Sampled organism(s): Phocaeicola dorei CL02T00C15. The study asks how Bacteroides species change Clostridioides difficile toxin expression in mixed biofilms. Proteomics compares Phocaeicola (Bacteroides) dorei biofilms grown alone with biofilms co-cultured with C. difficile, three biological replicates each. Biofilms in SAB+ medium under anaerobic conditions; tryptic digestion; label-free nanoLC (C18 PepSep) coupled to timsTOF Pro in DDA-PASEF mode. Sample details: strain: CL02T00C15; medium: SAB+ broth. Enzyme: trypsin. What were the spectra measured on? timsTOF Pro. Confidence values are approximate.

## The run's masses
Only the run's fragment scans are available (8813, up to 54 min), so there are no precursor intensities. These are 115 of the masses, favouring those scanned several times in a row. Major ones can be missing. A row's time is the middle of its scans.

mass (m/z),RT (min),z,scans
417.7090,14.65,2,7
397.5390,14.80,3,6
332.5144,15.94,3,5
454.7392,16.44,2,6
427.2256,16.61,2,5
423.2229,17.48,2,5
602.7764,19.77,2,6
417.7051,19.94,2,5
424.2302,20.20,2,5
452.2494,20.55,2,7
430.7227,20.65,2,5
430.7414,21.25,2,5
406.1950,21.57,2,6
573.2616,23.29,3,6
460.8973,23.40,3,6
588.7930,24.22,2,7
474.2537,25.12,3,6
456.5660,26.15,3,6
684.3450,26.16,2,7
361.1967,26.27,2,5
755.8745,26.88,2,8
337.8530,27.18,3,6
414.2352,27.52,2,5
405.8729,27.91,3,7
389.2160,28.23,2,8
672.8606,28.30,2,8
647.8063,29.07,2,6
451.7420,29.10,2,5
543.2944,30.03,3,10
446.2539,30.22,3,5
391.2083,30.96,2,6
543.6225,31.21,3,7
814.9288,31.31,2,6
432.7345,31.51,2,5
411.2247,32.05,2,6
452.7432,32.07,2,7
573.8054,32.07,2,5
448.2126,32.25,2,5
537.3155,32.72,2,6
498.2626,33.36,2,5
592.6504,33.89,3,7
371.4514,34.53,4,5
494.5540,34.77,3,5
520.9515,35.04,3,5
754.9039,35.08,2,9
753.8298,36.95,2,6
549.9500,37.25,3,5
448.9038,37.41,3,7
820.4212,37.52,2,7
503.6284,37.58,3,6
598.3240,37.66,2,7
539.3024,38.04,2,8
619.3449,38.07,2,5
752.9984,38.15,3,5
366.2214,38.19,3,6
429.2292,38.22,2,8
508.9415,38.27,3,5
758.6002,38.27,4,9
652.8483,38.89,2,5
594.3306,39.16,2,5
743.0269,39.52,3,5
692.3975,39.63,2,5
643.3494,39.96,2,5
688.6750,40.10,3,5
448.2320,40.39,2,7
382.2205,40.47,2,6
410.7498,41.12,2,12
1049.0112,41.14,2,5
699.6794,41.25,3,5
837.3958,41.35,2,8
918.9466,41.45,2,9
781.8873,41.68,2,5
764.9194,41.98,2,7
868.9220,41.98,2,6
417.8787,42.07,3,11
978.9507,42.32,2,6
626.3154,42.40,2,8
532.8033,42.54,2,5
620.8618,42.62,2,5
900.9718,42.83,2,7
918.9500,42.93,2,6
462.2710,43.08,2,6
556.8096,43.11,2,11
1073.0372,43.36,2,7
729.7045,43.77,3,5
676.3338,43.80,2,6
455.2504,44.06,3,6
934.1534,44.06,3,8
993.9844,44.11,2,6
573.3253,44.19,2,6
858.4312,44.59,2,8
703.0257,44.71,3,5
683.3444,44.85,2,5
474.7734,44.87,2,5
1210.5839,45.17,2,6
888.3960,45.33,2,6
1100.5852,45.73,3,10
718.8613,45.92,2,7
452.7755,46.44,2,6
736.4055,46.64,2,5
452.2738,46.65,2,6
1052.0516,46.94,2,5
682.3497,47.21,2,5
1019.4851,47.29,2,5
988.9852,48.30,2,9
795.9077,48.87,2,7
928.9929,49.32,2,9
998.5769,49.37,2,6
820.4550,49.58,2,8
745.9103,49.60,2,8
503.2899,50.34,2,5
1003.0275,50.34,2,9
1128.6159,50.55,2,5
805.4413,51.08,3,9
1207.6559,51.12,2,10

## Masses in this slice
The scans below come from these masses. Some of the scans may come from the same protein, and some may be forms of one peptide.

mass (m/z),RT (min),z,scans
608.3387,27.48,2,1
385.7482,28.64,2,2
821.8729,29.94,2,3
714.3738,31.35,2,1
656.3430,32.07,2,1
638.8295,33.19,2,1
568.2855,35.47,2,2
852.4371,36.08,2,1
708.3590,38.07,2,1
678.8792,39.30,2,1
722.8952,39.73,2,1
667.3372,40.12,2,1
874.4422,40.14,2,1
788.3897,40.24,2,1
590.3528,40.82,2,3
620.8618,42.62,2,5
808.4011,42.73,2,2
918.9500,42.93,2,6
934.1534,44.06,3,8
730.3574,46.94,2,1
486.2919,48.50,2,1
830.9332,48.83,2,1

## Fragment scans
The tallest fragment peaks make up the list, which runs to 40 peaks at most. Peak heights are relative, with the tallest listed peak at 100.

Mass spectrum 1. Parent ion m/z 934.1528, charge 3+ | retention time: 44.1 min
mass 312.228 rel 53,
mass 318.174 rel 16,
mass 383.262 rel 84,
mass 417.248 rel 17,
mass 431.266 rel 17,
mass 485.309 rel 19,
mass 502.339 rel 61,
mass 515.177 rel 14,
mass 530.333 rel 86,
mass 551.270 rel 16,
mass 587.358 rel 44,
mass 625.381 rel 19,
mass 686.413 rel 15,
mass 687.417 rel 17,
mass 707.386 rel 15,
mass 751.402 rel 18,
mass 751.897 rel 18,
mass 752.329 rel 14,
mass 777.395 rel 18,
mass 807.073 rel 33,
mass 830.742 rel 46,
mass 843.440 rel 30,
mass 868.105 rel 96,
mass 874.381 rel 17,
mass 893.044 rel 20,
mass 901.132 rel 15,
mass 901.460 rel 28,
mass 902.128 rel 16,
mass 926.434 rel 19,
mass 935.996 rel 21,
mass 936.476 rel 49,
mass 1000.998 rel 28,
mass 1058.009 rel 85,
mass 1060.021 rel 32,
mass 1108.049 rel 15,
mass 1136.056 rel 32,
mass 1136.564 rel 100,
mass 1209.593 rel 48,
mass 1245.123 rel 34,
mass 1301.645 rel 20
Annotated peaks: y10++ at 551.270, y16++ at 843.440, y18++ +GE at 936.476, y20++ +DQ at 1058.009, y22++ +GV at 1136.056, y23++ +F at 1209.593, y24++ +A at 1245.123, y25++ +L at 1301.645, y25+++ at 868.105, b3 +VVL at 312.228, b4 +A at 383.262, b5 +F at 530.333, b6 +G at 587.358, b7 +V at 686.413, a5 at 502.339, int VLAF at 431.266
First choice: VVLAFGVDQGEGQLSAKPELENTAAEK 0.90
From: Uncharacterized protein (F2Y51_23845, A0A6A1I893)

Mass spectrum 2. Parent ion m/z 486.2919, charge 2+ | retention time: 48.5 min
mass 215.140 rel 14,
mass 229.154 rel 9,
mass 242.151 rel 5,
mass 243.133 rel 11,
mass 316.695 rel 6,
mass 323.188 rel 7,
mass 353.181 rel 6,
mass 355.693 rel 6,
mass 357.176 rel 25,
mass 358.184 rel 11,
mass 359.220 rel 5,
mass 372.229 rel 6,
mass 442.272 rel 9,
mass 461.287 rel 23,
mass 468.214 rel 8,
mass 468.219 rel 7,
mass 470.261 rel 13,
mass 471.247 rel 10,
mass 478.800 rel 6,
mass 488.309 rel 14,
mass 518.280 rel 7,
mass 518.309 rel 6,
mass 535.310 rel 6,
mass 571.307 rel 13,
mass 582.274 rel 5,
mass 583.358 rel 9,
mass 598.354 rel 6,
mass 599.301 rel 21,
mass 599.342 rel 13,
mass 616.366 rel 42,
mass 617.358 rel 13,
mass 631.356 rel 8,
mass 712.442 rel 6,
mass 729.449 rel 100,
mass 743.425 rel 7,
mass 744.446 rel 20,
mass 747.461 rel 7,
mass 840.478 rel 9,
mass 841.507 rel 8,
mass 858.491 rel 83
Annotated peaks: y4 at 488.309, y5 +Q at 616.366, y6 +L at 729.449, y7 +E at 858.491, b2 +IE at 243.133, b5 +LQD at 599.301, y5-H2O at 598.354, y5-NH3 at 599.342, y7-H2O at 840.478, b5-NH3 at 582.274, a2 at 215.140, a5 at 571.307, int LQ at 242.151, int LQD at 357.176, int LQDL at 470.261
First choice: IELQDLLK 0.95
From: DUF4292 domain-containing protein (FSA04_17810, A0A5C6KYY8)

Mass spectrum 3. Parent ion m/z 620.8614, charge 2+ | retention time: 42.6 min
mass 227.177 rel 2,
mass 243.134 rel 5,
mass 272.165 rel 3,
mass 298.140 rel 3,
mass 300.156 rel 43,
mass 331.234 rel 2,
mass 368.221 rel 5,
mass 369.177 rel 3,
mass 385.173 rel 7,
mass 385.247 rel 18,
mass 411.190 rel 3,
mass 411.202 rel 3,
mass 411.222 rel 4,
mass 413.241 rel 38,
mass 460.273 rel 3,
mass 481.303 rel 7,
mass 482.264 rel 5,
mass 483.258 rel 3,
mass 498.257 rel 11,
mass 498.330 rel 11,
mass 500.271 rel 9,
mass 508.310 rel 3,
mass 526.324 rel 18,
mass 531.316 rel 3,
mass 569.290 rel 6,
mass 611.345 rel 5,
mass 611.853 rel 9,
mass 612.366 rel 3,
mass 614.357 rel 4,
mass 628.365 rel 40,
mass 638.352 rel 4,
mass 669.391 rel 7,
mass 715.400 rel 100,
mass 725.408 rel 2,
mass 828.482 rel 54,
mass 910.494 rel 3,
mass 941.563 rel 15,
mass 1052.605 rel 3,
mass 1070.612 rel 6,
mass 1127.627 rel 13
Annotated peaks: y3 +IAK at 331.234, y4 +E at 460.273, y5 +A at 531.316, y6 +P at 628.365, y7 +S at 715.400, y8 +I at 828.482, y9 +L at 941.563, y10 +E at 1070.612, y11 +G at 1127.627, b3 +IGE at 300.156, b4 +L at 413.241, b5 +I at 526.324, b9 at 910.494, y6-NH3 at 611.345, y10-H2O at 1052.605, b5-H2O at 508.310, a3 at 272.165, a4 at 385.247, a5 at 498.330, precursor-H2O++ at 611.853, int LI at 227.177, int EL at 243.134, int PAE at 298.140, int SPAE at 385.173, int PAEI at 411.222, int PAEIA at 482.264
First choice: IGELISPAEIAK 0.99
From: Uncharacterized protein (F2Y51_23845, A0A6A1I893)

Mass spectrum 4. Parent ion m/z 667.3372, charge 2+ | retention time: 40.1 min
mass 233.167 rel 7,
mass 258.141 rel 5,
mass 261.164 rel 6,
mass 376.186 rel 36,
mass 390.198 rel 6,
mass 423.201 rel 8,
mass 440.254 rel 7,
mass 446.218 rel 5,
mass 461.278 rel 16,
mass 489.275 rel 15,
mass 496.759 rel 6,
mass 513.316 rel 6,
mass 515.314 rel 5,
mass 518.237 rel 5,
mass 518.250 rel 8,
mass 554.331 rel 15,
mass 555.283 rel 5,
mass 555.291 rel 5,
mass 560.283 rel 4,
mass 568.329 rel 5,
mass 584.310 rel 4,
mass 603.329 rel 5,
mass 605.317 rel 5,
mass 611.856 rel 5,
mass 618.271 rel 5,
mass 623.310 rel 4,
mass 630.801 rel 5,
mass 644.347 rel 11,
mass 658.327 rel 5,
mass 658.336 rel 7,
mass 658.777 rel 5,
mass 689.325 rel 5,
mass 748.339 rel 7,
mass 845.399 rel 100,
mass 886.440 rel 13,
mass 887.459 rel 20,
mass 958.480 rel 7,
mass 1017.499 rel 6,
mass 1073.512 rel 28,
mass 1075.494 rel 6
Annotated peaks: y3 +QDK at 390.198, y4 +Q at 518.250, y6 +TE at 748.339, y7 +P at 845.399, y7++ at 423.201, y8 +L at 958.480, y9 +D at 1073.512, b2 +FL at 261.164, b3 +D at 376.186, b4 +L at 489.275, a2 at 233.167, a4 at 461.278, precursor-H2O++ at 658.327
First choice: FLDLPTEQQDK 0.99
From: Biopolymer transporter ExbD (DWW04_18500, A0A076J5F2)

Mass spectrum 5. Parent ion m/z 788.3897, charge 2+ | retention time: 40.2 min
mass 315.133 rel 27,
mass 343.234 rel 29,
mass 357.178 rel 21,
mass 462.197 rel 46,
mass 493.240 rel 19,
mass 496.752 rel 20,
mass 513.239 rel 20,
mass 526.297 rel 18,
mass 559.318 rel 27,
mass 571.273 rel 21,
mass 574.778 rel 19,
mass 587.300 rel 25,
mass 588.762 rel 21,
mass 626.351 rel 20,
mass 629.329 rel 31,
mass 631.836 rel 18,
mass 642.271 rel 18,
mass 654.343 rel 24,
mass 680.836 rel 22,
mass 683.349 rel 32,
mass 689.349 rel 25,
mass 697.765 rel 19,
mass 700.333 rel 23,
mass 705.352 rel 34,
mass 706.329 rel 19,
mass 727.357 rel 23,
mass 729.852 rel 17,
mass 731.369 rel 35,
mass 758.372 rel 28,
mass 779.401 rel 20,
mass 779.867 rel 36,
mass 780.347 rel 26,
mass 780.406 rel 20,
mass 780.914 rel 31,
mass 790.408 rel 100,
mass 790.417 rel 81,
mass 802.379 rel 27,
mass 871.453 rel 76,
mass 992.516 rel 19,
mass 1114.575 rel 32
Annotated peaks: y3 +PVK at 343.234, y6 +GDN at 629.329, y7 +E at 758.372, y8 +L at 871.453, y11 +SGV at 1114.575, y14++ +AEF at 731.369, b3 +NAE at 315.133, b4 +F at 462.197, precursor-NH3++ at 779.867
First choice: NAEFSGVLEGDNPVK 0.99
From: Cell surface protein (E1I98_20405, A0A4R4GDQ8)

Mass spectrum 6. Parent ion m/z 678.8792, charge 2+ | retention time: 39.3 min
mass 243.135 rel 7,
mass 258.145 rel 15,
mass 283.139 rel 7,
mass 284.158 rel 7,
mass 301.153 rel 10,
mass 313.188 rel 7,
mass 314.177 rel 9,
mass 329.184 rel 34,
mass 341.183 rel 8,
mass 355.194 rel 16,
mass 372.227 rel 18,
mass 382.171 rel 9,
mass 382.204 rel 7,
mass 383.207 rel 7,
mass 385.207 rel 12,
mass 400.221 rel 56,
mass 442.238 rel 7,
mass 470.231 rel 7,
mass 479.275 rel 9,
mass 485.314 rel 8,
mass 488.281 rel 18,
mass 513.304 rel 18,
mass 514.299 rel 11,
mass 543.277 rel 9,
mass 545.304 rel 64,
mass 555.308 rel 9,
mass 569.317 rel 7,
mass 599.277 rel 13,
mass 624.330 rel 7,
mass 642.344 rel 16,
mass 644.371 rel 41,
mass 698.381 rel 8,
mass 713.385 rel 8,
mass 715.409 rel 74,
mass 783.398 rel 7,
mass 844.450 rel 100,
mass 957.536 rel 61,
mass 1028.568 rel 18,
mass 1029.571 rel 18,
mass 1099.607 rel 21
Annotated peaks: y5 at 488.281, y6 +G at 545.304, y7 +V at 644.371, y8 +A at 715.409, y9 +E at 844.450, y10 +I at 957.536, y10++ at 479.275, y11 +A at 1028.568, y12 +A at 1099.607, b3 +SAV at 258.145, b4 +A at 329.184, b5 +A at 400.221, b6 +I at 513.304, b7 +E at 642.344, b8 +A at 713.385, y7-NH3++ at 314.177, y8-NH3 at 698.381, b5-H2O at 382.204, b7-H2O at 624.330, a5 at 372.227, int IE at 243.135, int AVAA at 313.188, int AAIE at 385.207, y11 13C at 1029.571
First choice: SAVAAIEAVGGNAVK 0.99
From: Large ribosomal subunit protein uL15 (rplO, A0A076J362)

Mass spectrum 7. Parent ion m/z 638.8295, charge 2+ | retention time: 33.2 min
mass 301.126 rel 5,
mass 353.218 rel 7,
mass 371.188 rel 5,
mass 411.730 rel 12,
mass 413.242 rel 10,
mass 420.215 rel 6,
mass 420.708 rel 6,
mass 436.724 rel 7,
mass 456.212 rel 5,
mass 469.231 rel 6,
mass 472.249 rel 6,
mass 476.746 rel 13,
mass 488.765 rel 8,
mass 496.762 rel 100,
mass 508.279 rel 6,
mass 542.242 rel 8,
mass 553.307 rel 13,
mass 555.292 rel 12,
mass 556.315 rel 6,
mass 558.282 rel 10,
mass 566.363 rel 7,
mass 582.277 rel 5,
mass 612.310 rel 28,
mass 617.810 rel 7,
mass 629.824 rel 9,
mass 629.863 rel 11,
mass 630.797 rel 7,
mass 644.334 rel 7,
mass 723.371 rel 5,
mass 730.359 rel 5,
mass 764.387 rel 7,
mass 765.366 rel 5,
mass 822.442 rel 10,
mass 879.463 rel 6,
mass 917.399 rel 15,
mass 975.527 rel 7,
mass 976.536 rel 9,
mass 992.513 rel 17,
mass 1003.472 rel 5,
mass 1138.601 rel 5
Annotated peaks: no assignments
First choice: no confident match

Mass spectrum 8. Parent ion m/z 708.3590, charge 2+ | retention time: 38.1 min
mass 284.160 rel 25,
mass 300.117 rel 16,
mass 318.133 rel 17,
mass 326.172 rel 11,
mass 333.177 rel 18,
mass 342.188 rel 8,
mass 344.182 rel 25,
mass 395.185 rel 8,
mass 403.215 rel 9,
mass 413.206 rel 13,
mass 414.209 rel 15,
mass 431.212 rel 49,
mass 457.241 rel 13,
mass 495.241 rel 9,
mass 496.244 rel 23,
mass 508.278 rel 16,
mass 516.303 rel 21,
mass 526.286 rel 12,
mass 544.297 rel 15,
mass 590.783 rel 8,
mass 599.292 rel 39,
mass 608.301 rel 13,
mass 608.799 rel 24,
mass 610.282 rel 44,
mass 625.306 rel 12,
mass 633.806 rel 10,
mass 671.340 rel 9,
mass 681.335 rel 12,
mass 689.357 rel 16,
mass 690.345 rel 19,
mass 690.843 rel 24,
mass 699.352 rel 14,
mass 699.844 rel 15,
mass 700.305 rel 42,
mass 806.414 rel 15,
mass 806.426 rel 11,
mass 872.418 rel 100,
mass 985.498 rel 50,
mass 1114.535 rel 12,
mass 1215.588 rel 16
Annotated peaks: y3 +GEK at 333.177, y4 +Y at 496.244, y5 +N at 610.282, y7 +YV at 872.418, y8 +L at 985.498, y9 +E at 1114.535, y10 +T at 1215.588, y10++ at 608.301, b4 at 431.212, b5 +L at 544.297, b7 +YV at 806.426, y10-H2O++ at 599.292, b3-H2O at 284.160, b4-H2O at 413.206, b5-H2O at 526.286, b6-H2O at 689.357, a4 at 403.215, a5 at 516.303, precursor-H2O++ at 699.352, precursor-NH3++ at 699.844, int TEL-H2O at 326.172, int TEL at 344.182
First choice: LSTELYVNYGEK 0.99
From: Lipoprotein (E1J06_13170, A0AAX2R576)

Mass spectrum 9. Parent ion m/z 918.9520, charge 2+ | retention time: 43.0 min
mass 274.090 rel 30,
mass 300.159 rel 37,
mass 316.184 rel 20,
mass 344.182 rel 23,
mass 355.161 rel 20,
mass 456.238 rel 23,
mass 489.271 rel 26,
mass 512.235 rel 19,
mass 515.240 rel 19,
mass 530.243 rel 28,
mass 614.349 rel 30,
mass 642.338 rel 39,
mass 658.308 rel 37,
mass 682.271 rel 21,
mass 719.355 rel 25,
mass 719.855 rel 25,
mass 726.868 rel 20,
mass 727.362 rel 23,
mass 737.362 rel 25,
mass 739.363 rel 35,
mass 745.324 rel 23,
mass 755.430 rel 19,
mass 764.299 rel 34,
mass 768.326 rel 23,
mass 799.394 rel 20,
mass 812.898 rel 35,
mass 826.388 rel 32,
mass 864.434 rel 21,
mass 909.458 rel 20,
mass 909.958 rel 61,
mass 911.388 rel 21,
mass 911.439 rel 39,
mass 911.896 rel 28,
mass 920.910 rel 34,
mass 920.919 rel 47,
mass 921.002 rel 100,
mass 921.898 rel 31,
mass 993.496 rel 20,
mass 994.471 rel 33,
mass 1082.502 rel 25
Annotated peaks: no assignments
First choice: not identified

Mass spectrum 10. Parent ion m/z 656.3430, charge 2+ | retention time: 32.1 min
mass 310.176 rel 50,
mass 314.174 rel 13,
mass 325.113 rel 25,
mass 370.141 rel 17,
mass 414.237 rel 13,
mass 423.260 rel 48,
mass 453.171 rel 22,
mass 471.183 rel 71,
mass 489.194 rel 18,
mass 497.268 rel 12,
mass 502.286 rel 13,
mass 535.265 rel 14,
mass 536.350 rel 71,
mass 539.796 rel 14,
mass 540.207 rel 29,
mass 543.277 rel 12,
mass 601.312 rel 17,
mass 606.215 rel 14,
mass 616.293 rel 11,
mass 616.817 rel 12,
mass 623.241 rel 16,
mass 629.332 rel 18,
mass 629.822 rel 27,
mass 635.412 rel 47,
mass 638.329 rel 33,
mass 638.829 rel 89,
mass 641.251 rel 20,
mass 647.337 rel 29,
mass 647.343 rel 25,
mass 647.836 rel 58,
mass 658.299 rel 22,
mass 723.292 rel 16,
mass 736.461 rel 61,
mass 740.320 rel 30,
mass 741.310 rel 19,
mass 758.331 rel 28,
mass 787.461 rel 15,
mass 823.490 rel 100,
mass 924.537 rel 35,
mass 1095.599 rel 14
Annotated peaks: y2 +YK at 310.176, y3 +I at 423.260, y4 +I at 536.350, y5 +V at 635.412, y6 +T at 736.461, y7 +S at 823.490, y8 +T at 924.537, y10 +GN at 1095.599, b5 at 489.194, y10-NH3++ at 539.796, b5-H2O at 471.183, b8-H2O at 758.331, precursor-H2O++ at 647.337, precursor-NH3++ at 647.836
First choice: ESGNTSTVIIYK 0.99
From: Cell surface protein (E1I98_20405, A0A4R4GDQ8)

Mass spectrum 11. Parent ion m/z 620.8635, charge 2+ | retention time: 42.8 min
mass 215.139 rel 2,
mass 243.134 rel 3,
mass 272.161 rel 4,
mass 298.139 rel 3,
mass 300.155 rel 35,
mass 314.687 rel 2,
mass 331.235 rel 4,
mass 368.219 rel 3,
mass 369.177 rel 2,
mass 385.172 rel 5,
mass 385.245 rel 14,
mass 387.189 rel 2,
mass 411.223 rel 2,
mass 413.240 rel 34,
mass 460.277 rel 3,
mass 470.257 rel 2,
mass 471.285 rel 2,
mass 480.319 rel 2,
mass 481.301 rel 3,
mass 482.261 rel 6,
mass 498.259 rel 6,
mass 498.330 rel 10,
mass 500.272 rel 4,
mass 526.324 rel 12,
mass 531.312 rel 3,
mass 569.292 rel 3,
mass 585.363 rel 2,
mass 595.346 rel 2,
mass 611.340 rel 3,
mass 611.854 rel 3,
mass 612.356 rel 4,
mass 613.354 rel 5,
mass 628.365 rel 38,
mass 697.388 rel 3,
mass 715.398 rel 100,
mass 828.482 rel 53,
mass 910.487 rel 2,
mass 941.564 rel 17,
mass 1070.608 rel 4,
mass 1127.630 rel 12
The same precursor as scan 3 and at about the same time. Recurring here: scan 3's y4, y5, y6, y7, y8, y9, y10 and y11.
Annotated peaks: y3 +IAK at 331.235, y4 +E at 460.277, y5 +A at 531.312, y6 +P at 628.365, y6++ at 314.687, y7 +S at 715.398, y8 +I at 828.482, y9 +L at 941.564, y9++ at 471.285, y10 +E at 1070.608, y11 +G at 1127.630, b3 +IGE at 300.155, b4 +L at 413.240, b5 +I at 526.324, b6 +S at 613.354, b9 +PAE at 910.487, y6-NH3 at 611.340, y7-H2O at 697.388, b6-H2O at 595.346, a3 at 272.161, a4 at 385.245, a5 at 498.330, a6 at 585.363, precursor-H2O++ at 611.854, int EL-CO at 215.139, int EL at 243.134, int PAE at 298.139, int SPAE at 385.172, int PAEI at 411.223, int PAEIA at 482.261, precursor-H2O++ 13C at 612.356
First choice: IGELISPAEIAK 0.99
From: Uncharacterized protein (F2Y51_23845, A0A6A1I893)

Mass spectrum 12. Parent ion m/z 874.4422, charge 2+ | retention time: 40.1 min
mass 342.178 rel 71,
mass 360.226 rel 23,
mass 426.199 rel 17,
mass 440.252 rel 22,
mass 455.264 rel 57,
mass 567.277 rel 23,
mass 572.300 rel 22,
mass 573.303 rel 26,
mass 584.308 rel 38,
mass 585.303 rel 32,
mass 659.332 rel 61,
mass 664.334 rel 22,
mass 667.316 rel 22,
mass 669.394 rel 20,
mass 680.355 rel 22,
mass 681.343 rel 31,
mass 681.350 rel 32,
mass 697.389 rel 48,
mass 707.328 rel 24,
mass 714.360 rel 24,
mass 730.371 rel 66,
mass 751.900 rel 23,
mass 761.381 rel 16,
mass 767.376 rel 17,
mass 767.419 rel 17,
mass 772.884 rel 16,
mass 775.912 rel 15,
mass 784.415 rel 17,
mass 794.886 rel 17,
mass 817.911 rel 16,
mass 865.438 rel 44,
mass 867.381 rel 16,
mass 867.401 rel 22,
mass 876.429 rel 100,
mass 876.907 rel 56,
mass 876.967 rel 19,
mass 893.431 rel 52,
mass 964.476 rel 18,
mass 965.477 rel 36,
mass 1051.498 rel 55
Annotated peaks: y4 at 360.226, y6 +PD at 572.300, y7 +S at 659.332, y8 +A at 730.371, y9 +Y at 893.431, y10 +A at 964.476, y11 +S at 1051.498, y16++ at 817.911, b3 +LNN at 342.178, b4 +I at 455.264, b5 +E at 584.308, b6 +I at 697.389, b7 +S at 784.415, b5-NH3 at 567.277, b6-NH3 at 680.355, a6 at 669.394, precursor-H2O++ at 865.438, int PDGGV at 426.199
First choice: LNNIEISAYASPDGGVK 0.90
From: Tetratricopeptide repeat protein (CE91St7_09010, A0AA37KDW6)

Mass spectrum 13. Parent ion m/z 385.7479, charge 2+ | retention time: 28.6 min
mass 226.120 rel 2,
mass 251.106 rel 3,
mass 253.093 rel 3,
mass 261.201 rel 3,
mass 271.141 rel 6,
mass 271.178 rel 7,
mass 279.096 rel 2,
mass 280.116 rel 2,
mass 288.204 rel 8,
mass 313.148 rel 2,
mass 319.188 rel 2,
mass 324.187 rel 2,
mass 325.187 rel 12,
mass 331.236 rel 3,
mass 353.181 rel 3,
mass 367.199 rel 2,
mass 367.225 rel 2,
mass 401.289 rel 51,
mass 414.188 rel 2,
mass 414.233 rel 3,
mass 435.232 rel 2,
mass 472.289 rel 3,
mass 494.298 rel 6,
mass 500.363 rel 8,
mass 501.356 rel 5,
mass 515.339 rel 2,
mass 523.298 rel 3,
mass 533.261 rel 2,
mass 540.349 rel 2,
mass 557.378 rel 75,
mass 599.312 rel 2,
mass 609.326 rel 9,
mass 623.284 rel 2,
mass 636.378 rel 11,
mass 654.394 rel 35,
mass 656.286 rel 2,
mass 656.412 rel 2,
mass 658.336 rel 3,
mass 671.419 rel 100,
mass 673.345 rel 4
Annotated peaks: y2 +IR at 288.204, y3 +I at 401.289, y4 +V at 500.363, y5 +G at 557.378, y6 +N at 671.419, b3 +VNG at 271.141, y2-NH3 at 271.178, y5-NH3 at 540.349, y6-NH3 at 654.394, b4-NH3 at 353.181
First choice: VNGVIIR 0.99
From: Uncharacterized protein (F2Y51_23845, A0A6A1I893)

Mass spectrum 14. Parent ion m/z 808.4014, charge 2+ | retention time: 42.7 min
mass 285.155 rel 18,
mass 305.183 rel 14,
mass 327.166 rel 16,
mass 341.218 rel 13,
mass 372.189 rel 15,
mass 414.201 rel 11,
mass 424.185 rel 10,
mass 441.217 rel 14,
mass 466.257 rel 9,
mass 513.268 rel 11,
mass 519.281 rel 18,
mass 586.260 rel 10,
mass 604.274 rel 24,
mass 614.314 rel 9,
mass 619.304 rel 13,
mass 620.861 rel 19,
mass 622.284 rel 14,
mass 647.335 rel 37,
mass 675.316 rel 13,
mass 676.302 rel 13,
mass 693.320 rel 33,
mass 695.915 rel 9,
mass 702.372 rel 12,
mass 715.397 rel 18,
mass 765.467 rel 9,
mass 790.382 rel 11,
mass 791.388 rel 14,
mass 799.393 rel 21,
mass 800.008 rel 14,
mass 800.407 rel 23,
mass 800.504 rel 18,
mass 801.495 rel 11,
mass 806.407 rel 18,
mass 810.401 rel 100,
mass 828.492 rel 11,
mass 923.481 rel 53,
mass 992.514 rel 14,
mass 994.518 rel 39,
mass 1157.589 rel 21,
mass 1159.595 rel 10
Annotated peaks: y3 +TGK at 305.183, y5 +DV at 519.281, y6 +Q at 647.335, y7 +Y at 810.401, y8 +I at 923.481, y9 +A at 994.518, y10 +Y at 1157.589, b3 +GLN at 285.155, b4 +S at 372.189, b6 +SY at 622.284, b7 +A at 693.320, b8 +I at 806.407, b5-H2O at 441.217, b6-H2O at 604.274, b7-H2O at 675.316, b7-NH3 at 676.302, precursor-H2O++ at 799.393
First choice: GLNSSYAIYQDVTGK 0.99
From: Ketol-acid reductoisomerase (ilvC, A0A076ILH9)

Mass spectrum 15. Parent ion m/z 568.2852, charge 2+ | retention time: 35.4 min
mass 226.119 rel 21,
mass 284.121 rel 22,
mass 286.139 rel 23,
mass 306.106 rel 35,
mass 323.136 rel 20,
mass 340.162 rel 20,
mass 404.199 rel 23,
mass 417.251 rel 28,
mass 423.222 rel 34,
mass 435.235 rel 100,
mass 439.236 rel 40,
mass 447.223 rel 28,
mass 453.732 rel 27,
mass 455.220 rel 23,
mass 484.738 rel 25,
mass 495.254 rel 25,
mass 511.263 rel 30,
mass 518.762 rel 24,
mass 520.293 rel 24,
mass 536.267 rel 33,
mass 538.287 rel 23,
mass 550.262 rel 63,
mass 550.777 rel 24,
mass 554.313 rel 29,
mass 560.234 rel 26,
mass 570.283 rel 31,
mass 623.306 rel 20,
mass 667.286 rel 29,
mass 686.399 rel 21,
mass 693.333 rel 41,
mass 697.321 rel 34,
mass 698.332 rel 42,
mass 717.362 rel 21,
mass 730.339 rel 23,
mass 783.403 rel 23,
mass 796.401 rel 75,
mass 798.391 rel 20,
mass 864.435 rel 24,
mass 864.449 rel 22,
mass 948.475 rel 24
Annotated peaks: y3 +PYR at 435.235, y4 +D at 550.262, y5 +F at 697.321, y6 +V at 796.401, y8++ +PQ at 511.263, b3 +NPQ at 340.162, b4 +V at 439.236, b7 +FDP at 798.391, y7-H2O++ at 453.732, b3-NH3 at 323.136
First choice: NPQVFDPYR 0.99
From: S9 family peptidase (E1I98_13925, A0A4R4GAJ1)

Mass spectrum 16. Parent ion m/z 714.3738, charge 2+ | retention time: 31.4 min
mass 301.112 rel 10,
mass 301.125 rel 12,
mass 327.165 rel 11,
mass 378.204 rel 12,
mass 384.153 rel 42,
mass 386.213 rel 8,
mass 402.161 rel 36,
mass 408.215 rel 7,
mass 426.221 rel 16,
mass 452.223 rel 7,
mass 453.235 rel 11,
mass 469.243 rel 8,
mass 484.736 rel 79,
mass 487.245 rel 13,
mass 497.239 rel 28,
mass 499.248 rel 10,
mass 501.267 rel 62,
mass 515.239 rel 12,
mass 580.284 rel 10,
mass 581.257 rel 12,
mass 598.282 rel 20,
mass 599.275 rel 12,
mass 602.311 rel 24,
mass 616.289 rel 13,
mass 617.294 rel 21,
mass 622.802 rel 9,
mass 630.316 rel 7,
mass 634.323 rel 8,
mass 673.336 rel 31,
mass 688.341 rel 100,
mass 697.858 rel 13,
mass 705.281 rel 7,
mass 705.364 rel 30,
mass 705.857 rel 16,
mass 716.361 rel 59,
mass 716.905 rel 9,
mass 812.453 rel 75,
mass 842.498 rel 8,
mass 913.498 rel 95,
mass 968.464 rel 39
Annotated peaks: y4 at 501.267, y5 +T at 602.311, y7 +PI at 812.453, y8 +T at 913.498, b3 +DGQ at 301.112, b4 +T at 402.161, b5 +I at 515.239, b6 +T at 616.289, b4-H2O at 384.153, b5-H2O at 497.239, b6-H2O at 598.282, b6-NH3 at 599.275, precursor-H2O++ at 705.364, precursor-NH3++ at 705.857
First choice: DGQTITPITPEQK 0.99
From: Efflux RND transporter periplasmic adaptor subunit (GKD17_17590, A0A858XQL2)

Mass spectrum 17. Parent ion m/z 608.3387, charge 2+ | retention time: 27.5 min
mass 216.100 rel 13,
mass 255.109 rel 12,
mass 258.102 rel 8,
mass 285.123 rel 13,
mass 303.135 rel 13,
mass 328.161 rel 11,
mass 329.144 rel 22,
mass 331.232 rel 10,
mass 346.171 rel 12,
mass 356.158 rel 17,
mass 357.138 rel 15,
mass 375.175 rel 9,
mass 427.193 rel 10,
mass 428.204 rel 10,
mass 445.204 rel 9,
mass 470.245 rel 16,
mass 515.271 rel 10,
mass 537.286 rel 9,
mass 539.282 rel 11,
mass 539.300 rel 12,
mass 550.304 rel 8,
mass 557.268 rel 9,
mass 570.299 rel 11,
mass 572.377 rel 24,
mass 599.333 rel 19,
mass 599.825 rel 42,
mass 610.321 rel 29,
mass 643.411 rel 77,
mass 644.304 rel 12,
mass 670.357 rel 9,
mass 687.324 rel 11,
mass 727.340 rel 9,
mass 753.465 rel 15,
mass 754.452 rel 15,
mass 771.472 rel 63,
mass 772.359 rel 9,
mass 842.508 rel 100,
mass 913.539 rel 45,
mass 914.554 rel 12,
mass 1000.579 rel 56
Annotated peaks: y3 +LAK at 331.232, y5 +QI at 572.377, y6 +A at 643.411, y7 +Q at 771.472, y8 +A at 842.508, y9 +A at 913.539, y10 +S at 1000.579, b2 +TN at 216.100, b3 +S at 303.135, b5 +AA at 445.204, b7 +QA at 644.304, b8 +Q at 772.359, y7-NH3 at 754.452, b3-H2O at 285.123, b4-H2O at 356.158, b4-NH3 at 357.138, b5-H2O at 427.193, precursor-H2O++ at 599.333, precursor-NH3++ at 599.825, int QAQ at 328.161
First choice: TNSAAQAQILAK 0.99
From: Tetratricopeptide repeat protein (CE91St7_09010, A0AA37KDW6)

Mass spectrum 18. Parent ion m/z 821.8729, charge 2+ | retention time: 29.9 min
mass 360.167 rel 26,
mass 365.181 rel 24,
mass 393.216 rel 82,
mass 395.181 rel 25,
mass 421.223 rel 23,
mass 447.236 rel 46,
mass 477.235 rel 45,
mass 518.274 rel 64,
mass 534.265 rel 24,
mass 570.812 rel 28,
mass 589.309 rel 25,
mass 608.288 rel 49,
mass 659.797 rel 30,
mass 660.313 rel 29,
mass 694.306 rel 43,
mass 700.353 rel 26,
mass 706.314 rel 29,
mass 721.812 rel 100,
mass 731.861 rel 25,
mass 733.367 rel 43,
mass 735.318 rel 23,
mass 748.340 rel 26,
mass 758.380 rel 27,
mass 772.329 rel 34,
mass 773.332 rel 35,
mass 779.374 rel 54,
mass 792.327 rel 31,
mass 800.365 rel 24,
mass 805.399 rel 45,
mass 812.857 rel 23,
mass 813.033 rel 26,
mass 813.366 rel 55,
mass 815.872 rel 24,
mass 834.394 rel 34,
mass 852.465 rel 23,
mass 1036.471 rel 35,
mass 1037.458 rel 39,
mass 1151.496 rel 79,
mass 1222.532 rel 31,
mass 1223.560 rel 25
Annotated peaks: y3 +WNK at 447.236, y4 +A at 518.274, y5 +A at 589.309, y7 +GS at 733.367, y10 +SDT at 1036.471, y11 +D at 1151.496, y12 +A at 1222.532, y14++ +GY at 721.812, y15++ +T at 772.329, b7 at 694.306, precursor-NH3++ at 813.366
First choice: VTGYADSDTGSAAWNK 0.99
From: Membrane protein (CE91St7_05280, A0AA37KBU9)

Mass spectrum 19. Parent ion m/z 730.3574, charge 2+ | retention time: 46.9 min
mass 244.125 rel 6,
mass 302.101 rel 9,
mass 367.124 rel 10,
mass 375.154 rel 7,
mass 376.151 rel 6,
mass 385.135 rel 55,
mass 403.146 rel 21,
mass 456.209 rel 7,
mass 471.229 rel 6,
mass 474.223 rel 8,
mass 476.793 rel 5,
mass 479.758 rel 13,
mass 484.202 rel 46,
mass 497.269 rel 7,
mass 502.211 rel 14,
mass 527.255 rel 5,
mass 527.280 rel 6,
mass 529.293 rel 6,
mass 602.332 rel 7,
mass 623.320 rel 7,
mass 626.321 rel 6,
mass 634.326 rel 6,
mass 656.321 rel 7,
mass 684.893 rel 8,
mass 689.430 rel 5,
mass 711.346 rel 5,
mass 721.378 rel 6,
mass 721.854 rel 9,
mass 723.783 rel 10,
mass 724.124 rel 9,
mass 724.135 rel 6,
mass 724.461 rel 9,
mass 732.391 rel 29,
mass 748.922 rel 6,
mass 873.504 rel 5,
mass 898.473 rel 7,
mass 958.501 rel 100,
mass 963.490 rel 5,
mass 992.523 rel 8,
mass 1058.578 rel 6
Annotated peaks: no assignments
First choice: unknown

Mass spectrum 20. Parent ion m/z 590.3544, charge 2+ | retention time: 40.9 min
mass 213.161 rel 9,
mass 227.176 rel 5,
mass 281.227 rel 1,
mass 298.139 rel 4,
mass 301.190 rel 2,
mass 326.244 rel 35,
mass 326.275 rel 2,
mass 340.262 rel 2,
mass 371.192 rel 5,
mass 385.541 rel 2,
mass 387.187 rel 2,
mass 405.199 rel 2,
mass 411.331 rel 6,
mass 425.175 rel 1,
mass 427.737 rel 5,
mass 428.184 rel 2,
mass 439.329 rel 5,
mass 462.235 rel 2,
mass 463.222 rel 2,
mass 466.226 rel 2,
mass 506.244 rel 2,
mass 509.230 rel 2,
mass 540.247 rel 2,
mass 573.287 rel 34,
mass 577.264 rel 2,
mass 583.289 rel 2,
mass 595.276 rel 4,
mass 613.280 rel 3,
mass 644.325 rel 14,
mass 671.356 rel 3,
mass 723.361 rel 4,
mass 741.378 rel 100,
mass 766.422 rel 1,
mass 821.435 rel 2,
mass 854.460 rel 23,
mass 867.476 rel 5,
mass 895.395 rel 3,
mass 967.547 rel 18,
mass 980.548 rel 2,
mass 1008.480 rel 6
Annotated peaks: y3 +EEK at 405.199, y5 +PA at 573.287, y6 +A at 644.325, y7 +P at 741.378, y7++ at 371.192, y8 +L at 854.460, y8++ at 427.737, y9 +I at 967.547, b2 +VL at 213.161, b3 +I at 326.244, b4 +L at 439.329, y3-H2O at 387.187, y7-H2O at 723.361, a4 at 411.331, int LI at 227.176, int PAE at 298.139, int LIL at 340.262, int PAPAE at 466.226, int PAPAEE at 595.276
First choice: VLILPAPAEEK 0.99
From: Co-chaperonin GroES (groS, A0A076J271)

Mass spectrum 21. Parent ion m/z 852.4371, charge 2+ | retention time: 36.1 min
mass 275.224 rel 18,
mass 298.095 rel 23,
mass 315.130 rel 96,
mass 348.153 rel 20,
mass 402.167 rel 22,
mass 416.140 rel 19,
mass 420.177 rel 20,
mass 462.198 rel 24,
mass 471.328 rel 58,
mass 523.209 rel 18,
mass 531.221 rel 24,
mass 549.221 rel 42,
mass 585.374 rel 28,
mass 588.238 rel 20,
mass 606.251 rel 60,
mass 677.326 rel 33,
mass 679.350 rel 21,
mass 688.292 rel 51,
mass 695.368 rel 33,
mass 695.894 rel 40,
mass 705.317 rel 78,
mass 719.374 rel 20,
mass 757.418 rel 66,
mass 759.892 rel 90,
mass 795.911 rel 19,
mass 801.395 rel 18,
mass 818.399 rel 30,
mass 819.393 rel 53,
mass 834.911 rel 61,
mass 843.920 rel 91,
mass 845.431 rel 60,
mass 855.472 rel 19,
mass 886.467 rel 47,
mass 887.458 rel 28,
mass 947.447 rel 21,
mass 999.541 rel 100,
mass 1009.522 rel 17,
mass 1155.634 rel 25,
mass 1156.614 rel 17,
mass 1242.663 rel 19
Relative to scan 5, the neutral mass is about 128.09 Da heavier. Recurring here: scan 5's b3 and b4. Shifted by that mass: scan 5's y3 to 471.328 (y4 here), y6 to 757.418 (y7 here), y7 to 886.467 (y8 here), y8 to 999.541 (y9 here), y11 to 1242.663 (y12 here).
Annotated peaks: y4 at 471.328, y5 +N at 585.374, y7 +GD at 757.418, y8 +E at 886.467, y9 +L at 999.541, y11 +GV at 1155.634, y12 +S at 1242.663, y13++ +F at 695.368, y14++ +E at 759.892, b3 +NAE at 315.130, b4 +F at 462.198, b5 +S at 549.221, b6 +G at 606.251, b7 +V at 705.317, b8 +L at 818.399, b9 +E at 947.447, b5-H2O at 531.221, b6-H2O at 588.238, b7-NH3 at 688.292, a7 at 677.326, precursor-NH3++ at 843.920, int AEF at 348.153, int EGDN at 416.140
First choice: NAEFSGVLEGDNPVKK 0.99
From: Cell surface protein (E1I98_20405, A0A4R4GDQ8)

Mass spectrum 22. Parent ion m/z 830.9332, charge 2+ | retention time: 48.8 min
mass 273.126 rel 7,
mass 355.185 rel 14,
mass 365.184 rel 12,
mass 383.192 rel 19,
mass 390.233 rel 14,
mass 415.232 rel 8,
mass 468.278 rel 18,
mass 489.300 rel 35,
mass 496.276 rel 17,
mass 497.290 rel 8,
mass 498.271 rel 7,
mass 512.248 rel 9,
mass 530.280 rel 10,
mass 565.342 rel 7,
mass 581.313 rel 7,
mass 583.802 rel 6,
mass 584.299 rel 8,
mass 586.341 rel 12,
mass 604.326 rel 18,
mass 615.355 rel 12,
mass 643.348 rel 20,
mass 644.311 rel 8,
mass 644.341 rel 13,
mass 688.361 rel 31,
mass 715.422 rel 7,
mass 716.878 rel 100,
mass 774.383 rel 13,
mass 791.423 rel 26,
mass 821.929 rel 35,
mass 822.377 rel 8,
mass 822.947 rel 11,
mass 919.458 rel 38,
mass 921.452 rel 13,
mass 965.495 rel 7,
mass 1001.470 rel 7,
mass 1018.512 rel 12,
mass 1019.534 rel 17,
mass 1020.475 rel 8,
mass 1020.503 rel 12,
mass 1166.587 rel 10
Annotated peaks: y3 +KDK at 390.233, y4 +V at 489.300, y5 +D at 604.326, y7 +EW at 919.458, y8 +V at 1018.512, y11++ +PLF at 688.361, y12++ +G at 716.878, y13++ +D at 774.383, b4 at 383.192, b5 +L at 496.276, b6 +F at 643.348, y8-NH3 at 1001.470, b4-H2O at 365.184, a5 at 468.278, precursor-H2O++ at 821.929, int GPLF at 415.232
First choice: LDGPLFVEWDVKDK 0.99
From: Lipoprotein (E1J06_13170, A0AAX2R576)

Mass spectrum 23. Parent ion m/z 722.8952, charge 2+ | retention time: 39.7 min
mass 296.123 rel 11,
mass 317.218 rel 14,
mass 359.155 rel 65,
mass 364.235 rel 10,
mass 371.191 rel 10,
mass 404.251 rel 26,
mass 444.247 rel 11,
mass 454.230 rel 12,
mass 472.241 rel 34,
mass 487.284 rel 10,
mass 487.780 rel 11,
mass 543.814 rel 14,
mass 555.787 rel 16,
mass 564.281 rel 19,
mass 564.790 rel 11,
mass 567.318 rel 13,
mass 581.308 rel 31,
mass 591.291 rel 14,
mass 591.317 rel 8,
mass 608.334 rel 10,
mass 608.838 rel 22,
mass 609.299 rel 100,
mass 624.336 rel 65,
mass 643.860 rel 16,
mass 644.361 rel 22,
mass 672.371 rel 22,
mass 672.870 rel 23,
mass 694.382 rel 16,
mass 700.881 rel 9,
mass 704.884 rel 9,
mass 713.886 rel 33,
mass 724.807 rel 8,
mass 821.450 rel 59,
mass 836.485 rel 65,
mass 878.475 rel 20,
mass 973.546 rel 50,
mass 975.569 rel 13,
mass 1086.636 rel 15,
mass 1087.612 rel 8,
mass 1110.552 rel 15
Annotated peaks: y3 +LGK at 317.218, y4 +S at 404.251, y5 +Y at 567.318, y6 +G at 624.336, y8 +IV at 836.485, y9 +H at 973.546, y9++ at 487.284, y10 +L at 1086.636, y10++ at 543.814, y11++ +E at 608.334, y12++ +A at 643.860, y13++ +G at 672.371, b4 at 359.155, b5 +L at 472.241, b6 +H at 609.299, b8 +IV at 821.450, b9 +G at 878.475, b11++ +YS at 564.790, b5-H2O at 454.230, b6-H2O at 591.291, b11-H2O at 1110.552, b11-H2O++ at 555.787, a5 at 444.247, a6 at 581.308, precursor-H2O++ at 713.886, int LHI at 364.235, int GAEL at 371.191, y12++ 13C at 644.361, y13++ 13C at 672.870
First choice: TGAELHIVGYSLGK 0.99
From: Lipoprotein (E1J06_13170, A0AAX2R576)

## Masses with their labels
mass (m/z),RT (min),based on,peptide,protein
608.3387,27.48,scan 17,TNSAAQAQILAK,Tetratricopeptide repeat protein (A0AA37KDW6)
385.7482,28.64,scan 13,VNGVIIR,Uncharacterized protein (A0A6A1I893)
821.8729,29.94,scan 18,VTGYADSDTGSAAWNK,Membrane protein (A0AA37KBU9)
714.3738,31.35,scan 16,DGQTITPITPEQK,Efflux RND transporter periplasmic adaptor subunit (A0A858XQL2)
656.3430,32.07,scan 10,ESGNTSTVIIYK,Cell surface protein (A0A4R4GDQ8)
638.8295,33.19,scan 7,unknown,-
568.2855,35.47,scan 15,NPQVFDPYR,S9 family peptidase (A0A4R4GAJ1)
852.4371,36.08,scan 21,NAEFSGVLEGDNPVKK,Cell surface protein (A0A4R4GDQ8)
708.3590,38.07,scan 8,LSTELYVNYGEK,Lipoprotein (A0AAX2R576)
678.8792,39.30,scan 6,SAVAAIEAVGGNAVK,rplO
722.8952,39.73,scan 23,TGAELHIVGYSLGK,Lipoprotein (A0AAX2R576)
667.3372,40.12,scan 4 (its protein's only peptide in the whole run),FLDLPTEQQDK,Biopolymer transporter ExbD (A0A076J5F2) (rests on one peptide)
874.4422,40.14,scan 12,LNNIEISAYASPDGGVK,Tetratricopeptide repeat protein (A0AA37KDW6)
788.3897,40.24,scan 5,NAEFSGVLEGDNPVK,Cell surface protein (A0A4R4GDQ8)
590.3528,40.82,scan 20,VLILPAPAEEK,groS
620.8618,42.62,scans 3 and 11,IGELISPAEIAK,Uncharacterized protein (A0A6A1I893)
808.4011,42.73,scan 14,GLNSSYAIYQDVTGK,ilvC
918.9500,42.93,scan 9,unknown,-
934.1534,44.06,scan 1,VVLAFGVDQGEGQLSAKPELENTAAEK,Uncharacterized protein (A0A6A1I893)
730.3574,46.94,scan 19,unknown,-
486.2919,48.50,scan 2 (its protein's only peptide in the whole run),IELQDLLK,DUF4292 domain-containing protein (A0A5C6KYY8) (rests on one peptide)
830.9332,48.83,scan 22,LDGPLFVEWDVKDK,Lipoprotein (A0AAX2R576)

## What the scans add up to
- Scans 1, 3, 11 and 13: 3 peptides of Uncharacterized protein (F2Y51_23845, A0A6A1I893). These scans cover residues 51-89 and 110-116 of its 147 residues.
- Scans 5, 10 and 21: 3 peptides of Cell surface protein (E1I98_20405, A0A4R4GDQ8). These scans cover residues 87-102 and 436-447 of its 943 residues.
- Scans 8, 22 and 23: 3 peptides of Lipoprotein (E1J06_13170, A0AAX2R576). These scans cover residues 142-153, 252-265 and 418-431 of its 455 residues.
- Scans 12 and 17: 2 peptides of Tetratricopeptide repeat protein (CE91St7_09010, A0AA37KDW6). These scans cover residues 216-232 and 479-490 of its 558 residues.